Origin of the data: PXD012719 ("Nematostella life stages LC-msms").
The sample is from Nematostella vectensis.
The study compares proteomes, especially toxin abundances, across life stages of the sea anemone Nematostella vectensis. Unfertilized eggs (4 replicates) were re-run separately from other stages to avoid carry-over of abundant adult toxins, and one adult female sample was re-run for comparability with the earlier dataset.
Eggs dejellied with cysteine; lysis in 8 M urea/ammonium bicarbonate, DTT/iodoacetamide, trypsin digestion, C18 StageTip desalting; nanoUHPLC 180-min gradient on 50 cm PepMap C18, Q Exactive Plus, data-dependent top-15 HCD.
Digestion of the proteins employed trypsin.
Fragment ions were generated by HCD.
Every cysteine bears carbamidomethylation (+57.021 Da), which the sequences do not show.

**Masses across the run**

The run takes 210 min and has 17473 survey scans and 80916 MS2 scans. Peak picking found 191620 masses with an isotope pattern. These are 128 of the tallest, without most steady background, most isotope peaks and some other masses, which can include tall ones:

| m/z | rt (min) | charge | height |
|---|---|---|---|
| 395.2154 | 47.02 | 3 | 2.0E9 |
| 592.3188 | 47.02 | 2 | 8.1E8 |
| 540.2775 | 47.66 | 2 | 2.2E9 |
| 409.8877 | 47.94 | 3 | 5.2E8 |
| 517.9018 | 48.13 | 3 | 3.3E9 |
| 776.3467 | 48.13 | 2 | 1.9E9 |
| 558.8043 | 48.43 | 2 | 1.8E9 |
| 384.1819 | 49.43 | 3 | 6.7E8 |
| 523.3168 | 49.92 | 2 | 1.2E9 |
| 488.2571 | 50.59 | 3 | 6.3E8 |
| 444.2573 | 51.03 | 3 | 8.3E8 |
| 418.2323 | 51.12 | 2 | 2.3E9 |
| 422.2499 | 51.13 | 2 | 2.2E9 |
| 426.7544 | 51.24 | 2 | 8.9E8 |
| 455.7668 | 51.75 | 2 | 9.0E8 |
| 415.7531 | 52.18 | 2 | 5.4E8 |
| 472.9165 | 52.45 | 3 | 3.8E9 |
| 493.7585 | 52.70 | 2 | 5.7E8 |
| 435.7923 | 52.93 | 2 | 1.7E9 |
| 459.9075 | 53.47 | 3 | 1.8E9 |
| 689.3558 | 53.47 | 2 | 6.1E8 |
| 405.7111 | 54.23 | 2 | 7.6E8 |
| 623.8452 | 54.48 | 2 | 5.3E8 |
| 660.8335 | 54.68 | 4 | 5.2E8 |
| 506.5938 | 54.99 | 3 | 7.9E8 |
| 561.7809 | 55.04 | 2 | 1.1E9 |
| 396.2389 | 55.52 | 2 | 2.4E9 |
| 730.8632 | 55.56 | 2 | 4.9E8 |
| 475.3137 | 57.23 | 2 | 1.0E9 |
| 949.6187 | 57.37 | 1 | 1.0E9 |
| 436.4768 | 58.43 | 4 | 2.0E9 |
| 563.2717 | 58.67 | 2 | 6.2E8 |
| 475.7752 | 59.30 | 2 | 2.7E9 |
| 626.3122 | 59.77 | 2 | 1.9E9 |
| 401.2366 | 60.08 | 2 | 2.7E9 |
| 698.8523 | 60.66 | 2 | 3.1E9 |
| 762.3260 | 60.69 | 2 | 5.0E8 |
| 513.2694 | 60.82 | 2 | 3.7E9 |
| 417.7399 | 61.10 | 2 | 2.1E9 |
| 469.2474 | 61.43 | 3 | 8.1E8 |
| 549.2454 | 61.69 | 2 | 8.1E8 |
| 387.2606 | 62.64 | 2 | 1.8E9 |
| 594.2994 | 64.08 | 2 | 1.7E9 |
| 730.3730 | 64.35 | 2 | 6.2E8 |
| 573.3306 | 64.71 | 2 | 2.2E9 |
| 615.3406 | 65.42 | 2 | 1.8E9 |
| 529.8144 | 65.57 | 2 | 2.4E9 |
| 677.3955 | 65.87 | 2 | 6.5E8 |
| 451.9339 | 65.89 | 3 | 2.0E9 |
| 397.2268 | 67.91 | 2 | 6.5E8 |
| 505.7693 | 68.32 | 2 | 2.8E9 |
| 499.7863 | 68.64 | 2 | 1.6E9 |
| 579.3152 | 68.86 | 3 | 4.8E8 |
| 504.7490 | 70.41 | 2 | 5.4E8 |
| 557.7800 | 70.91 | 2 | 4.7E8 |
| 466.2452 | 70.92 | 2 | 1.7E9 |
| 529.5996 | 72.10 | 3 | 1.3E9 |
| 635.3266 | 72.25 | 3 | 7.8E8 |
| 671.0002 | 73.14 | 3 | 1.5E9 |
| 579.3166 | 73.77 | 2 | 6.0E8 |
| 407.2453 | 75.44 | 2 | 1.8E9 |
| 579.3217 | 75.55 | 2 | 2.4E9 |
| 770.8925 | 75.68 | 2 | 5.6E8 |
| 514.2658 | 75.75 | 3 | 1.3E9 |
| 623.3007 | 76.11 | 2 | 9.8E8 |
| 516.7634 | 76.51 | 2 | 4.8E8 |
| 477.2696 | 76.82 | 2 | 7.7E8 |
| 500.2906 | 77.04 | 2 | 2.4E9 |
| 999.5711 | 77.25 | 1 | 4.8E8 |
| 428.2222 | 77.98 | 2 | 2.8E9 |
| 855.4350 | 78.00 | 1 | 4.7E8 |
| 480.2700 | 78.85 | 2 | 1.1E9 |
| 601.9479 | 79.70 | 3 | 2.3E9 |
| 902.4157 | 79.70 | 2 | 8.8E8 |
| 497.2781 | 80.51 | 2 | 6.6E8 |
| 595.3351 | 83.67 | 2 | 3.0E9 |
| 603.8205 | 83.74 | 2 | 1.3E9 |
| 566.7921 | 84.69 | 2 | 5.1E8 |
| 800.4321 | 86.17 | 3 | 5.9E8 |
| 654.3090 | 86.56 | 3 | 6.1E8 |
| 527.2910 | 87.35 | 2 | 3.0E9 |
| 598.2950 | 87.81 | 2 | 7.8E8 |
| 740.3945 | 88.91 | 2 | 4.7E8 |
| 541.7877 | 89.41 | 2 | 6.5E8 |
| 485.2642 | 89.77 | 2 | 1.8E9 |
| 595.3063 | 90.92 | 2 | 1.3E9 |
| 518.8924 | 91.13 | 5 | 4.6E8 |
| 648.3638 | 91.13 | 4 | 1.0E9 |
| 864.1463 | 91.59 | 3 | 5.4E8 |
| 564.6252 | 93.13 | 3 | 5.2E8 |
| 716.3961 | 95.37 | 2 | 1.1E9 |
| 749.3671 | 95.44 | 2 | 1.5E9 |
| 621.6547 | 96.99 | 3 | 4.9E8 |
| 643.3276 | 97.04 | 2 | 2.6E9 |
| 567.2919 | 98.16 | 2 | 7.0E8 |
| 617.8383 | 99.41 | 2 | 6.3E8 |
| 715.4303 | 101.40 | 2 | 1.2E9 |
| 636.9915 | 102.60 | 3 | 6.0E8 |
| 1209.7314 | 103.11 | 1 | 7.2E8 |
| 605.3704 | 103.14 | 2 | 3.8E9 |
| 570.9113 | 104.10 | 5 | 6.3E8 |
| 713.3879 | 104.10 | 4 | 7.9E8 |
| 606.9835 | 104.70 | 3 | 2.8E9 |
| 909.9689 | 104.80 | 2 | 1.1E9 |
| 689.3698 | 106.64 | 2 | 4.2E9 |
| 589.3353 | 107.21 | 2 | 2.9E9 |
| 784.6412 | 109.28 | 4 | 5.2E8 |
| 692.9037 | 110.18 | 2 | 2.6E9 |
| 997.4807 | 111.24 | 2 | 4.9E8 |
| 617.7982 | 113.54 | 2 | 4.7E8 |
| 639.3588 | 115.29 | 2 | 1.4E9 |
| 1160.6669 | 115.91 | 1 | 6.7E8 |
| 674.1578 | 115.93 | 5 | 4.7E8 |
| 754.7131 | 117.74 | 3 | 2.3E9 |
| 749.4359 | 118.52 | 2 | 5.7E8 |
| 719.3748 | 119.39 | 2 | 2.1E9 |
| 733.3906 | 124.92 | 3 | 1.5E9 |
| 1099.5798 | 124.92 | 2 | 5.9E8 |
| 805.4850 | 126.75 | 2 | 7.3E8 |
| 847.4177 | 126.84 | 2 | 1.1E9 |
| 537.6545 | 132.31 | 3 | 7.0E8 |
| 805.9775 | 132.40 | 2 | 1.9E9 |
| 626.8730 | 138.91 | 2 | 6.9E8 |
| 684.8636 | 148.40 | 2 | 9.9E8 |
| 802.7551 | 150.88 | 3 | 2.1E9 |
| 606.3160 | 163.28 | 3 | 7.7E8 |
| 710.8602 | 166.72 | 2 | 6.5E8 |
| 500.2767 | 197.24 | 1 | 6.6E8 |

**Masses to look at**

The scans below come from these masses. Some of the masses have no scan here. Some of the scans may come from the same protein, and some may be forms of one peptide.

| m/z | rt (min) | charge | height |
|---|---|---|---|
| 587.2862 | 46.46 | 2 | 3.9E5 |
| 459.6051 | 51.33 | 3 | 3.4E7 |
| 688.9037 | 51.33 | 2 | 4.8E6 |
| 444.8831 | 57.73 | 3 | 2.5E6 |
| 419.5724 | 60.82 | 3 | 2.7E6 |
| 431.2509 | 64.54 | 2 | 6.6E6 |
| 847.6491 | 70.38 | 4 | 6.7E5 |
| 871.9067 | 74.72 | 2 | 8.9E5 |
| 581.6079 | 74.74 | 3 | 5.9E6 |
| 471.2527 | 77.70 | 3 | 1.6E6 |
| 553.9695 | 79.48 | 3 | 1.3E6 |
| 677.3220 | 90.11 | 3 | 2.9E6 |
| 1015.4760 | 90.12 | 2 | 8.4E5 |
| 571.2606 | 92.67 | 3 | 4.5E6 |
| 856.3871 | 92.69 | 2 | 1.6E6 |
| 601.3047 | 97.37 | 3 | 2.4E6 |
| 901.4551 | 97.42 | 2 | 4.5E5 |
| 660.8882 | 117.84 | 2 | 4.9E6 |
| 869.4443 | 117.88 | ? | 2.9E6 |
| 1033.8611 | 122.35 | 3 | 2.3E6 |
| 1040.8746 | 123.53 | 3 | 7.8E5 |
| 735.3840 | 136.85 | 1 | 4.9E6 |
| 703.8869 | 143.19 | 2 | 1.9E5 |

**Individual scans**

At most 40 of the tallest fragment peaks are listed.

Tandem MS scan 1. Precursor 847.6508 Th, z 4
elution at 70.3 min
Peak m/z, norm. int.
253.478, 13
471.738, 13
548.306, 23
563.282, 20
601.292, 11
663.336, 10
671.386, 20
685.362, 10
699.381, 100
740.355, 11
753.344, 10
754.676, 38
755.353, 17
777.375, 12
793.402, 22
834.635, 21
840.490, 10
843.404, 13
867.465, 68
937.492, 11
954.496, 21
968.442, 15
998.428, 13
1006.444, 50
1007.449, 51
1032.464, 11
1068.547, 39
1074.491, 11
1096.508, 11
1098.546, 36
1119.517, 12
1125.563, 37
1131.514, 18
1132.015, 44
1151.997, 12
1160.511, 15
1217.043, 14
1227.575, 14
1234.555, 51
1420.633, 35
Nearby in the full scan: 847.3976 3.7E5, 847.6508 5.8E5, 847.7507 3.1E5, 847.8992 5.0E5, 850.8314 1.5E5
Top hit: LSSRPSAPASNGPTENGTELWDINDNDSGKEK with an M+1 precursor, probability 0.85; else LSSRPSAPASNGPTEN[Deamidated]GTELWDINDNDSGKEK, probability 0.05
Deamidation and a 13C precursor both add about 1 Da.
Ion assignments (top candidate):
- y5, 548.31
- y6, 663.34
- y7, 777.38
- y9, 1006.44
- y10, 1119.52
- y11, 1234.56
- y12, 1420.63
- y18^2, 1032.46
- y20^2, 1131.51
- y20^3, 754.68
- y22^2, 1217.04
- b7, 699.38
- b9, 867.47
- b10, 954.50
- b11, 1068.55
- b12, 1125.56
- b12^2, 563.28
- a7, 671.39
- y9 13C, 1007.45
- y20^2 13C, 1132.02

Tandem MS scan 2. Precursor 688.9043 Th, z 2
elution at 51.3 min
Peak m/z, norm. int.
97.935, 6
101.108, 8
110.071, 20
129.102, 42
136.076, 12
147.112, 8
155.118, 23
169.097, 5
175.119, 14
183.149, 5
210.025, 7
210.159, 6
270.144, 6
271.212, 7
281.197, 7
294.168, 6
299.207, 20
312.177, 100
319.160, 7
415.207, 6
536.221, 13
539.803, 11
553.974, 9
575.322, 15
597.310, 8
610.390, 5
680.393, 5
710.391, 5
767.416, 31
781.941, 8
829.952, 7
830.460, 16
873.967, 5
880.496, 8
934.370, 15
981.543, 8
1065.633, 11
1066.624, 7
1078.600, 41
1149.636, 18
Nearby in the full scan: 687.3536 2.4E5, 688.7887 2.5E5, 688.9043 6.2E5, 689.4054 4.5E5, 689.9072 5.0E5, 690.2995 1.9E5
Top hit: KVAPTIGIAVDHR, probability 0.99
Ion assignments:
- y1, 175.12
- y2, 312.18
- y5, 597.31
- y6, 710.39
- y7, 767.42
- y8, 880.50
- y9, 981.54
- y10, 1078.60
- y10^2, 539.80
- y11, 1149.64
- y11^2, 575.32
- b3, 299.21
- b6, 610.39
- b11, 1065.63
- y2-H2O, 294.17
- b2-H2O, 210.16
- b3-H2O, 281.20
- a1, 101.11
- a3, 271.21
- prec-NH3^2, 680.39
- int(AP), 169.10
- int(APT), 270.14
- imm(H), 110.07

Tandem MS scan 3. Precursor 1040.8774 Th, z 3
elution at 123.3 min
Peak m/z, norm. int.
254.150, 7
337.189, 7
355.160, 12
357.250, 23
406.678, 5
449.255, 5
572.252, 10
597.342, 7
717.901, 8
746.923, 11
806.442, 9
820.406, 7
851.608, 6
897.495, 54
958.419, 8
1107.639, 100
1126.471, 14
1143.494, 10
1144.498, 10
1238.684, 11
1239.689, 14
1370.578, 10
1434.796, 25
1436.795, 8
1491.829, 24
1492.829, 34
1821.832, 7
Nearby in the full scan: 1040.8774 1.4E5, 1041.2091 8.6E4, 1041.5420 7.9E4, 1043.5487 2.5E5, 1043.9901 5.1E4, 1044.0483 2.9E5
Top hit: QGDSEAADLANAVQLQGPVM[Oxidation]PIPQESVPIK with an M+2 precursor, probability 0.35; else QGDSEAADLANAVQLQGP[Oxidation]VMPIPQESVPIK with an M+2 precursor, probability 0.20
Positional isomers that this scan does not fully resolve.
Ion assignments (top candidate):
- y3, 357.25
- y8, 897.50
- y8^2, 449.26
- y10, 1107.64
- b10, 958.42
- b12, 1143.49
- b12-NH3, 1126.47
- int(GPV), 254.15
- int(PQE), 355.16
- b12 13C, 1144.50

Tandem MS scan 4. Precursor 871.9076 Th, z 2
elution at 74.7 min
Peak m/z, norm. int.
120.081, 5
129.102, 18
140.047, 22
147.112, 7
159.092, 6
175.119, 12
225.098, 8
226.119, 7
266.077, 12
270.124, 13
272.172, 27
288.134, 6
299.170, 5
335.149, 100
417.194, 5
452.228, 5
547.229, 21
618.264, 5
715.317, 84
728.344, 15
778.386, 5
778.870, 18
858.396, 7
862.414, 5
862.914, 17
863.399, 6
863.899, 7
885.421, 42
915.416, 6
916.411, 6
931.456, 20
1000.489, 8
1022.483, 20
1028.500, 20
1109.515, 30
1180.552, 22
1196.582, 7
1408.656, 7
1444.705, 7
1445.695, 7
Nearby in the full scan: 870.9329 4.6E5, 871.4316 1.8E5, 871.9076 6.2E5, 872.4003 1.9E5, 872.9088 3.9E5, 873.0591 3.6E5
Top hit: WTFQASHGLPAPDCR, probability 0.99
Ion assignments:
- y1, 175.12
- y2, 335.15
- y4, 547.23
- y5, 618.26
- y6, 715.32
- y8, 885.42
- y9, 1022.48
- y10, 1109.52
- y11, 1180.55
- y13^2, 728.34
- y14^2, 778.87
- b2, 288.13
- b7, 858.40
- b8, 915.42
- b9, 1028.50
- b11, 1196.58
- b13, 1408.66
- b2-H2O, 270.12
- b3-H2O, 417.19
- prec-NH3^2, 863.40
- int(SH), 225.10
- imm(F), 120.08
- imm(W), 159.09
- prec-NH3^2 13C, 863.90
- b8 13C, 916.41

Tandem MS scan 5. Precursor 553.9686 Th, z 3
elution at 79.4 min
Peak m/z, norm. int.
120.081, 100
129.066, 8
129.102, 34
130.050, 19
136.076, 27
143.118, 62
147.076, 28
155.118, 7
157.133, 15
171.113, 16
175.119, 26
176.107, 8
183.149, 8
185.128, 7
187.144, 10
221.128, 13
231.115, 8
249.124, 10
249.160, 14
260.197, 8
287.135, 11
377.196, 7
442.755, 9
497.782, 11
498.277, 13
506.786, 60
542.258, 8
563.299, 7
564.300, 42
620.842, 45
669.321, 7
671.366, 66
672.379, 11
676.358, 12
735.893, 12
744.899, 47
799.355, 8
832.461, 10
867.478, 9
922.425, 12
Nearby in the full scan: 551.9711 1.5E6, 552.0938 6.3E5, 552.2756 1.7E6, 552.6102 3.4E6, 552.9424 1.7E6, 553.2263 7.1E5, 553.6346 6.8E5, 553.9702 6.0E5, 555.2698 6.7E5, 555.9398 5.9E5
Top hit: GLFTIDQPLRGNTAR with an M+1 precursor, probability 0.99
Ion assignments:
- y1, 175.12
- y8^2, 442.76
- y9^2, 506.79
- y10^2, 564.30
- y11^2, 620.84
- y12^2, 671.37
- y13^2, 744.90
- b2, 171.11
- y8-NH3, 867.48
- y9-H2O^2, 497.78
- y9-NH3^2, 498.28
- y13-H2O^2, 735.89
- a2, 143.12
- int(FT-CO), 221.13
- int(FT-H2O), 231.12
- int(FT), 249.12
- int(NTA), 287.14
- imm(F), 120.08

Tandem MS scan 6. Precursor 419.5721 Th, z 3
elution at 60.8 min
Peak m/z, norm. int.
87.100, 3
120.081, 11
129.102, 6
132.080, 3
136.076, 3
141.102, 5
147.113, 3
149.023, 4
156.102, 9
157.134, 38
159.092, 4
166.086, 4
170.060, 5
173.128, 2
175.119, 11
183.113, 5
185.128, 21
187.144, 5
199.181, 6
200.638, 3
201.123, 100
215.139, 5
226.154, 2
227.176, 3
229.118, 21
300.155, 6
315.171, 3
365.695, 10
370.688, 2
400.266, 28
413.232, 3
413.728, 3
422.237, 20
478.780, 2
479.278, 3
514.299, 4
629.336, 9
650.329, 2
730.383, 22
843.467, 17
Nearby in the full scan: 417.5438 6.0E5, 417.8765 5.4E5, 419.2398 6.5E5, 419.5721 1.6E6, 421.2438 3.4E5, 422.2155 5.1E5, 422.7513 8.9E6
Top hit: DIAILTNDPKR with an M+1 precursor, probability 0.99
Ion assignments:
- y1, 175.12
- y3, 400.27
- y3^2, 200.64
- y5, 629.34
- y5^2, 315.17
- y6, 730.38
- y6^2, 365.70
- y7, 843.47
- y7^2, 422.24
- y8^2, 478.78
- y9^2, 514.30
- b2, 229.12
- b3, 300.16
- y7-NH3^2, 413.73
- a2, 201.12
- int(IA-CO), 157.13
- int(IA), 185.13
- int(LT-CO), 187.14
- int(IL-CO), 199.18
- int(LT), 215.14
- int(PK), 226.15
- int(IL), 227.18
- y8^2 13C, 479.28

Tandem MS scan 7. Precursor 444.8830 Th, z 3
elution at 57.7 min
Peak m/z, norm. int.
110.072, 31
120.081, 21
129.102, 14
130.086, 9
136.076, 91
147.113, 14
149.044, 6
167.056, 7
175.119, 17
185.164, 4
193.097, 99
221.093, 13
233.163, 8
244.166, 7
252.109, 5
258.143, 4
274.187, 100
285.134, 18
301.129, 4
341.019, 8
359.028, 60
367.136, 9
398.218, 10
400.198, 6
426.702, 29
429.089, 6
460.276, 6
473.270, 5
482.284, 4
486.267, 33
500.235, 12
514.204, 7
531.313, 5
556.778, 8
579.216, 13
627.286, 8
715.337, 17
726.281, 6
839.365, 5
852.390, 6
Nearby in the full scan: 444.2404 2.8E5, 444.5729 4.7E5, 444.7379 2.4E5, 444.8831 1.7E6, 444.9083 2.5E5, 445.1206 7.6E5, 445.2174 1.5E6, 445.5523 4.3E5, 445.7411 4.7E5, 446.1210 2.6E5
Top hit: GYLFHNDPDVR, probability 0.99
Ion assignments:
- y1, 175.12
- y2, 274.19
- y4, 486.27
- y6, 715.34
- y7, 852.39
- y7^2, 426.70
- y8^2, 500.24
- y9^2, 556.78
- b2, 221.09
- a2, 193.10
- int(HN), 252.11
- int(FH), 285.13
- int(HND), 367.14
- int(LFH), 398.22
- int(FHND), 514.20
- imm(H), 110.07
- imm(F), 120.08
- imm(Y), 136.08

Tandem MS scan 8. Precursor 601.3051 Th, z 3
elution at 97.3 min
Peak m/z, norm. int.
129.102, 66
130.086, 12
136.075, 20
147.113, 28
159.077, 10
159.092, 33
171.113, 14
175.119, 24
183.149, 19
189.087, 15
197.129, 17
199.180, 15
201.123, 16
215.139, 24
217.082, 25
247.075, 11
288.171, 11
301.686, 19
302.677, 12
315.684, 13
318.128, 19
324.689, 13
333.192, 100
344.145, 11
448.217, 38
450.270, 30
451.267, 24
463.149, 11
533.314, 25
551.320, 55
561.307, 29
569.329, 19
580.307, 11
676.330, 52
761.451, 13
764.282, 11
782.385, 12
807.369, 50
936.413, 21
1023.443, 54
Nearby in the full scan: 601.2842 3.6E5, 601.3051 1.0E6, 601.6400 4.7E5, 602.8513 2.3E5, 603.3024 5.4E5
Top hit: ELKPTPLSEMDIDWK, probability 0.99
Ion assignments:
- y1, 147.11
- y2, 333.19
- y3, 448.22
- y4, 561.31
- y5, 676.33
- y6, 807.37
- y7, 936.41
- y8, 1023.44
- b5, 569.33
- y1-H2O, 129.10
- y1-NH3, 130.09
- b4-H2O, 450.27
- b5-H2O, 551.32
- b6-H2O^2, 324.69
- b7-H2O, 761.45
- a2, 215.14
- int(SE-CO), 189.09
- int(LS), 201.12
- int(SE), 217.08
- int(MD), 247.08
- int(DID), 344.15
- int(SEMD), 463.15
- imm(W), 159.09

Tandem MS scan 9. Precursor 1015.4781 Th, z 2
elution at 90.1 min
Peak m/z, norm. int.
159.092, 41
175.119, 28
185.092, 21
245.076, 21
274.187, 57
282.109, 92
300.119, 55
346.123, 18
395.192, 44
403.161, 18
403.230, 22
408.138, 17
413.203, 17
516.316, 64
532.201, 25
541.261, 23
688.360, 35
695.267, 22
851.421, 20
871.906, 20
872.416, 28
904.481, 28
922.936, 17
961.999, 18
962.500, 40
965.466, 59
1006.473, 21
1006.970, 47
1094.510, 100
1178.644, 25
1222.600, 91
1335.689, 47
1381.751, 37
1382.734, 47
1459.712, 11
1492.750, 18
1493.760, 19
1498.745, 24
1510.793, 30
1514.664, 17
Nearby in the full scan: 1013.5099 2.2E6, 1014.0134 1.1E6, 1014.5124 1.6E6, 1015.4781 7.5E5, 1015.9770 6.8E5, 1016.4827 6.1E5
Top hit: WTDEYLKENYGDLEVR, probability 0.99
Ion assignments:
- y1, 175.12
- y2, 274.19
- y3, 403.23
- y4, 516.32
- y6, 688.36
- y7, 851.42
- y8, 965.47
- y9, 1094.51
- y10, 1222.60
- y11, 1335.69
- y12, 1498.75
- y14^2, 871.91
- b3, 403.16
- b4, 532.20
- b5, 695.27
- b12, 1514.66
- prec-H2O^2, 1006.47
- prec-NH3^2, 1006.97
- int(DE), 245.08
- int(TDE), 346.12
- int(DEY), 408.14
- imm(W), 159.09

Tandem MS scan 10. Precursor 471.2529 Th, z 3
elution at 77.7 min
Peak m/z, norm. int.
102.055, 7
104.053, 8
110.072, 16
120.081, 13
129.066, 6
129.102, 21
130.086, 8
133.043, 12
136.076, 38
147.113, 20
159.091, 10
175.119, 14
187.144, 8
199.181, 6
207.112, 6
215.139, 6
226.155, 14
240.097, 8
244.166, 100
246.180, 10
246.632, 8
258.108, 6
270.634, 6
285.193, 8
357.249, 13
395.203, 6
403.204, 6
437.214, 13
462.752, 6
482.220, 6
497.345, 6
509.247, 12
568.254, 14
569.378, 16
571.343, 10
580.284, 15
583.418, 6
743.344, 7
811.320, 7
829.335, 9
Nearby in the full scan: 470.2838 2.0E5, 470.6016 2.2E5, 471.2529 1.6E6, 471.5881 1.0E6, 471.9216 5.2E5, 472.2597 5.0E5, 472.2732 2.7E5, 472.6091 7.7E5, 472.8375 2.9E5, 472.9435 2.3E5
Top hit: LDHAMCTILLPK, probability 0.99
Ion assignments:
- y1, 147.11
- y2, 244.17
- y3, 357.25
- y5, 583.42
- b4, 437.21
- b5, 568.25
- b7, 829.34
- y1-H2O, 129.10
- y1-NH3, 130.09
- y2-H2O, 226.16
- b7-H2O, 811.32
- int(TI-CO), 187.14
- int(TI), 215.14
- imm(M), 104.05
- imm(H), 110.07
- imm(C(cam)), 133.04

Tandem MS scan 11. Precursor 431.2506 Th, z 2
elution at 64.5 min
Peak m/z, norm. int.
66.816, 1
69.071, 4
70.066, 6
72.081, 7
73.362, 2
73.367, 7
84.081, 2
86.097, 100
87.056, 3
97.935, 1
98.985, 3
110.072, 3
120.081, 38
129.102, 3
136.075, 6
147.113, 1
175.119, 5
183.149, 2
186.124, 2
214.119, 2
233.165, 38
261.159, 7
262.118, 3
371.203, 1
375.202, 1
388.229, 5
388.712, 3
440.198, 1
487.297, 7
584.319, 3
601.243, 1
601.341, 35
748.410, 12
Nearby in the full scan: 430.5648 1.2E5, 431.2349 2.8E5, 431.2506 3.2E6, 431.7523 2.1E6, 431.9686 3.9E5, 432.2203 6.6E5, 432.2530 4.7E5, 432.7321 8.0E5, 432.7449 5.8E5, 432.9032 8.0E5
Top hit: IFNVNVR, probability 0.98
Ion assignments:
- y1, 175.12
- y3, 388.23
- y4, 487.30
- y5, 601.34
- y6, 748.41
- b2, 261.16
- b3, 375.20
- y3-NH3, 371.20
- y5-NH3, 584.32
- a2, 233.17
- int(NV-CO), 186.12
- int(NV), 214.12
- int(FN), 262.12
- imm(V), 72.08
- imm(L/I), 86.10
- imm(N), 87.06
- imm(F), 120.08

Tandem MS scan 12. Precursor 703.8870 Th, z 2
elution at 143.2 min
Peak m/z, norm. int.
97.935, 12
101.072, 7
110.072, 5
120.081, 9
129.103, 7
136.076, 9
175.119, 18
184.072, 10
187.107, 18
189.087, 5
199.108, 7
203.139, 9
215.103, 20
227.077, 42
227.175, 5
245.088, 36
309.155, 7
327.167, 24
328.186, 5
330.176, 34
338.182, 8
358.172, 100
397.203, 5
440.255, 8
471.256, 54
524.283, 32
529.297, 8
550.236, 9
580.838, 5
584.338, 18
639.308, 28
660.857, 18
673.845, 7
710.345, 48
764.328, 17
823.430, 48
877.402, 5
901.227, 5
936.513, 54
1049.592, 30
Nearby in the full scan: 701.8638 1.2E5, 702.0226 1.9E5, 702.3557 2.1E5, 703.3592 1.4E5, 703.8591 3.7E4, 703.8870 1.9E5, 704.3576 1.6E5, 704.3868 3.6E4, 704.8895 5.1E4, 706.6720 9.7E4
Top hit: [Carbamyl]-SNLLLLADSVYR, probability 0.90
Ion assignments:
- y1, 175.12
- y2, 338.18
- y4, 524.28
- y5, 639.31
- y6, 710.35
- y7, 823.43
- y8, 936.51
- y9, 1049.59
- b2, 245.09
- b3, 358.17
- b4, 471.26
- b5, 584.34
- b2-H2O, 227.08
- a3, 330.18
- int(SV), 187.11
- int(LL), 227.18
- imm(Y), 136.08

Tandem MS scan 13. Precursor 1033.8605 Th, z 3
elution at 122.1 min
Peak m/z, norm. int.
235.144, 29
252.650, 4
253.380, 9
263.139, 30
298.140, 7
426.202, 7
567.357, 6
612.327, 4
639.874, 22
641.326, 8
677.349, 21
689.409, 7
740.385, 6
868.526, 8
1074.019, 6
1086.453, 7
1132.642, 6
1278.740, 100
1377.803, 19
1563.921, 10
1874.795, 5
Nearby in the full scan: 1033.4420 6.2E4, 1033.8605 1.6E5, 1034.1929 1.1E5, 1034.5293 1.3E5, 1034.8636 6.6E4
Top hit: VYYSTADTNYATWSVVPAEISITHAVIK, probability 0.90
Ion assignments:
- y5, 567.36
- y8, 868.53
- y12, 1278.74
- y12^2, 639.87
- y13, 1377.80
- y13^2, 689.41
- y15, 1563.92
- b2, 263.14
- b3, 426.20
- a2, 235.14
- int(PAE), 298.14

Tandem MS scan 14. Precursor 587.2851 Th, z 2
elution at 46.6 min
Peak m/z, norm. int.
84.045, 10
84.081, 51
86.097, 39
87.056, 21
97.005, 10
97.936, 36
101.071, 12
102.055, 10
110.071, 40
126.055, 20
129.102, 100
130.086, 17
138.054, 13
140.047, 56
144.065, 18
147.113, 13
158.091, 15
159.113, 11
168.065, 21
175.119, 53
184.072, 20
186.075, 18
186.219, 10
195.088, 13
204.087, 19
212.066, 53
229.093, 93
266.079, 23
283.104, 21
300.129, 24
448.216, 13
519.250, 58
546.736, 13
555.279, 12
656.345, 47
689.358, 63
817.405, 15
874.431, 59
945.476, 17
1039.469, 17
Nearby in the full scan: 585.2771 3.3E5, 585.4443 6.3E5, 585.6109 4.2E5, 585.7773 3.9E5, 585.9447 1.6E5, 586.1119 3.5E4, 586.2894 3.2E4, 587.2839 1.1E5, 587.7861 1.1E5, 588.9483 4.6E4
Top hit: NNAGQGLAGTDR, probability 0.99
Ion assignments:
- y1, 175.12
- y4, 448.22
- y5, 519.25
- y7, 689.36
- y8, 817.41
- y9, 874.43
- y10, 945.48
- b2, 229.09
- b3, 300.13
- y1-NH3, 158.09
- b2-NH3, 212.07
- b3-NH3, 283.10
- a1, 87.06
- imm(Q-NH3), 84.05
- imm(L/I), 86.10
- imm(Q), 101.07

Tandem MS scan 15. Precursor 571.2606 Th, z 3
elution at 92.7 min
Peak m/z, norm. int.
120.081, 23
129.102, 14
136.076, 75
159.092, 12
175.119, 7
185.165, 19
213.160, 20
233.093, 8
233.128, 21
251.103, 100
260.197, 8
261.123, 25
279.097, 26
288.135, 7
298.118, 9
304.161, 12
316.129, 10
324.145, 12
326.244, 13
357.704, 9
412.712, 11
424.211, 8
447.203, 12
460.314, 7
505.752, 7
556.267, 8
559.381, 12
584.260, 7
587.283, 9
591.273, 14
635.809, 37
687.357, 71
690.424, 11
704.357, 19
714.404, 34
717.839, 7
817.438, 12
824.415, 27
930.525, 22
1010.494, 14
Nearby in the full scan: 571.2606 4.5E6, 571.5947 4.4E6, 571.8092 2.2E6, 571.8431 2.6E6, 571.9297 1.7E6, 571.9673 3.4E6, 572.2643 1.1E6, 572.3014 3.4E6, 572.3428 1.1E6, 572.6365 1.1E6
Top hit: DYYPYWHPTQWR, probability 0.99
Ion assignments:
- y1, 175.12
- y5, 687.36
- y6, 824.42
- y6^2, 412.71
- y7, 1010.49
- y7^2, 505.75
- y8^2, 587.28
- y9^2, 635.81
- y9^3, 424.21
- b2, 279.10
- a2, 251.10
- int(YP-CO), 233.13
- int(YP), 261.12
- int(WH), 324.15
- int(PYW), 447.20
- int(PYWH), 584.26
- imm(Y), 136.08
- imm(W), 159.09
Probably mixed in: IVLLLTADER [z=2] - b2 213.16, y2 304.16, b3 326.24, y5 591.27, y6 704.36, y7 817.44, y8 930.53

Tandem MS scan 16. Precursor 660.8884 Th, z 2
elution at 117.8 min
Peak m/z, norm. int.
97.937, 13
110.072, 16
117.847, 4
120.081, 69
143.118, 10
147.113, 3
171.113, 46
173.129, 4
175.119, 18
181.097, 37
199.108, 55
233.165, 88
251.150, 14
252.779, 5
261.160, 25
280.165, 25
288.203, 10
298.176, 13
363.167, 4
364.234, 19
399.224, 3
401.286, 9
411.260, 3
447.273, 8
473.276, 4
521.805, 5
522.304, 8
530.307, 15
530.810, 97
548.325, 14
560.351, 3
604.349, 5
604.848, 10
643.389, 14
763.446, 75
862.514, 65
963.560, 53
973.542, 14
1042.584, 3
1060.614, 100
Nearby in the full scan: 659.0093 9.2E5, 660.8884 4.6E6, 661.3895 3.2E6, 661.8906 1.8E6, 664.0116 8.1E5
Top hit: IFPTVTNFILR, probability 0.99
Ion assignments:
- y1, 175.12
- y2, 288.20
- y3, 401.29
- y6, 763.45
- y7, 862.51
- y8, 963.56
- y9, 1060.61
- y9^2, 530.81
- y10^2, 604.35
- b2, 261.16
- y8-H2O^2, 473.28
- y9-H2O^2, 521.81
- a2, 233.17
- int(PT-CO), 171.11
- int(PT-H2O), 181.10
- int(PT), 199.11
- int(PTV-H2O), 280.17
- int(PTV), 298.18
- int(TNF), 363.17
- int(PTVT), 399.22
- imm(F), 120.08

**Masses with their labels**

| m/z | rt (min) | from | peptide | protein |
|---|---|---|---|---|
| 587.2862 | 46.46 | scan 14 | NNAGQGLAGTDR | Protein DD3-3 (A7RNS1) |
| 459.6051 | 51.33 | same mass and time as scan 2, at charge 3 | KVAPTIGIAVDHR | 60S ribosomal protein L13 (A7S405) |
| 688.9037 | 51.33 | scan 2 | KVAPTIGIAVDHR | 60S ribosomal protein L13 (A7S405) |
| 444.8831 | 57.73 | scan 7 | GYLFHNDPDVR | Protein DD3-3 (A7RNS1) |
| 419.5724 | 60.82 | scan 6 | DIAILTNDPKR with an M+1 precursor | Protein DD3-3 (A7RNS1) |
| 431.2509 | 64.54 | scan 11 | IFNVNVR | Protein DD3-3 (A7RNS1) |
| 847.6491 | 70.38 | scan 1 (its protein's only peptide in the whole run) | LSSRPSAPASNGPTENGTELWDINDNDSGKEK with an M+1 precursor | UBA domain-containing protein (A7SYP6) (rests on one peptide) |
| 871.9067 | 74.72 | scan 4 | WTFQASHGLPAPDCR | Protein DD3-3 (A7RNS1) |
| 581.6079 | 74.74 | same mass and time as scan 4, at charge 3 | WTFQASHGLPAPDCR | Protein DD3-3 (A7RNS1) |
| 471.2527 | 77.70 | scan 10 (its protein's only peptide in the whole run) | LDHAMCTILLPK | Rab9 effector protein with kelch motifs (A7RGV9) (rests on one peptide) |
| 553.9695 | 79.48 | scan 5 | GLFTIDQPLRGNTAR with an M+1 precursor | Protein DD3-3 (A7RNS1) |
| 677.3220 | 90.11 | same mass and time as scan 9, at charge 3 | WTDEYLKENYGDLEVR | JmjC domain-containing protein (A7SPF6) |
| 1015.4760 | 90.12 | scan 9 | WTDEYLKENYGDLEVR | JmjC domain-containing protein (A7SPF6) |
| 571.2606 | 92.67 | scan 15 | DYYPYWHPTQWR | Protein DD3-3 (A7RNS1) |
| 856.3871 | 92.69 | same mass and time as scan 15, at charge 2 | DYYPYWHPTQWR | Protein DD3-3 (A7RNS1) |
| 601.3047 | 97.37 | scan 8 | ELKPTPLSEMDIDWK | JmjC domain-containing protein (A7SPF6) |
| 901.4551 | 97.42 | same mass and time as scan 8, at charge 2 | ELKPTPLSEMDIDWK | JmjC domain-containing protein (A7SPF6) |
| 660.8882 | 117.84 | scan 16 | IFPTVTNFILR | Protein DD3-3 (A7RNS1) |
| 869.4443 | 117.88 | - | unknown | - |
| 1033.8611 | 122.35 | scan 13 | VYYSTADTNYATWSVVPAEISITHAVIK | Protein DD3-3 (A7RNS1) |
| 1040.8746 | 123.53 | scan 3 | QGDSEAADLANAVQLQGPVM[Oxidation]PIPQESVPIK with an M+2 precursor (only a guess) | 60S ribosomal protein L13 (A7S405), if the peptide is right |
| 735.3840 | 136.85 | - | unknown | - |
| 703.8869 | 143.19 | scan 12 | [Carbamyl]-SNLLLLADSVYR | Protein DD3-3 (A7RNS1) |

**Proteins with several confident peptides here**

- Scans 4, 5, 6, 7, 11, 12, 13, 14, 15 and 16: 10 peptides of Protein DD3-3 (NEMVEDRAFT_v1g239646, A7RNS1). These scans cover residues 144-158, 178-200, 254-268, 348-369, 403-409, 452-475 and 668-695 of its 707 residues.
- Scans 8 and 9: 2 peptides of JmjC domain-containing protein (NEMVEDRAFT_v1g172835, A7SPF6). These scans cover residues 80-95 and 292-306 of its 324 residues.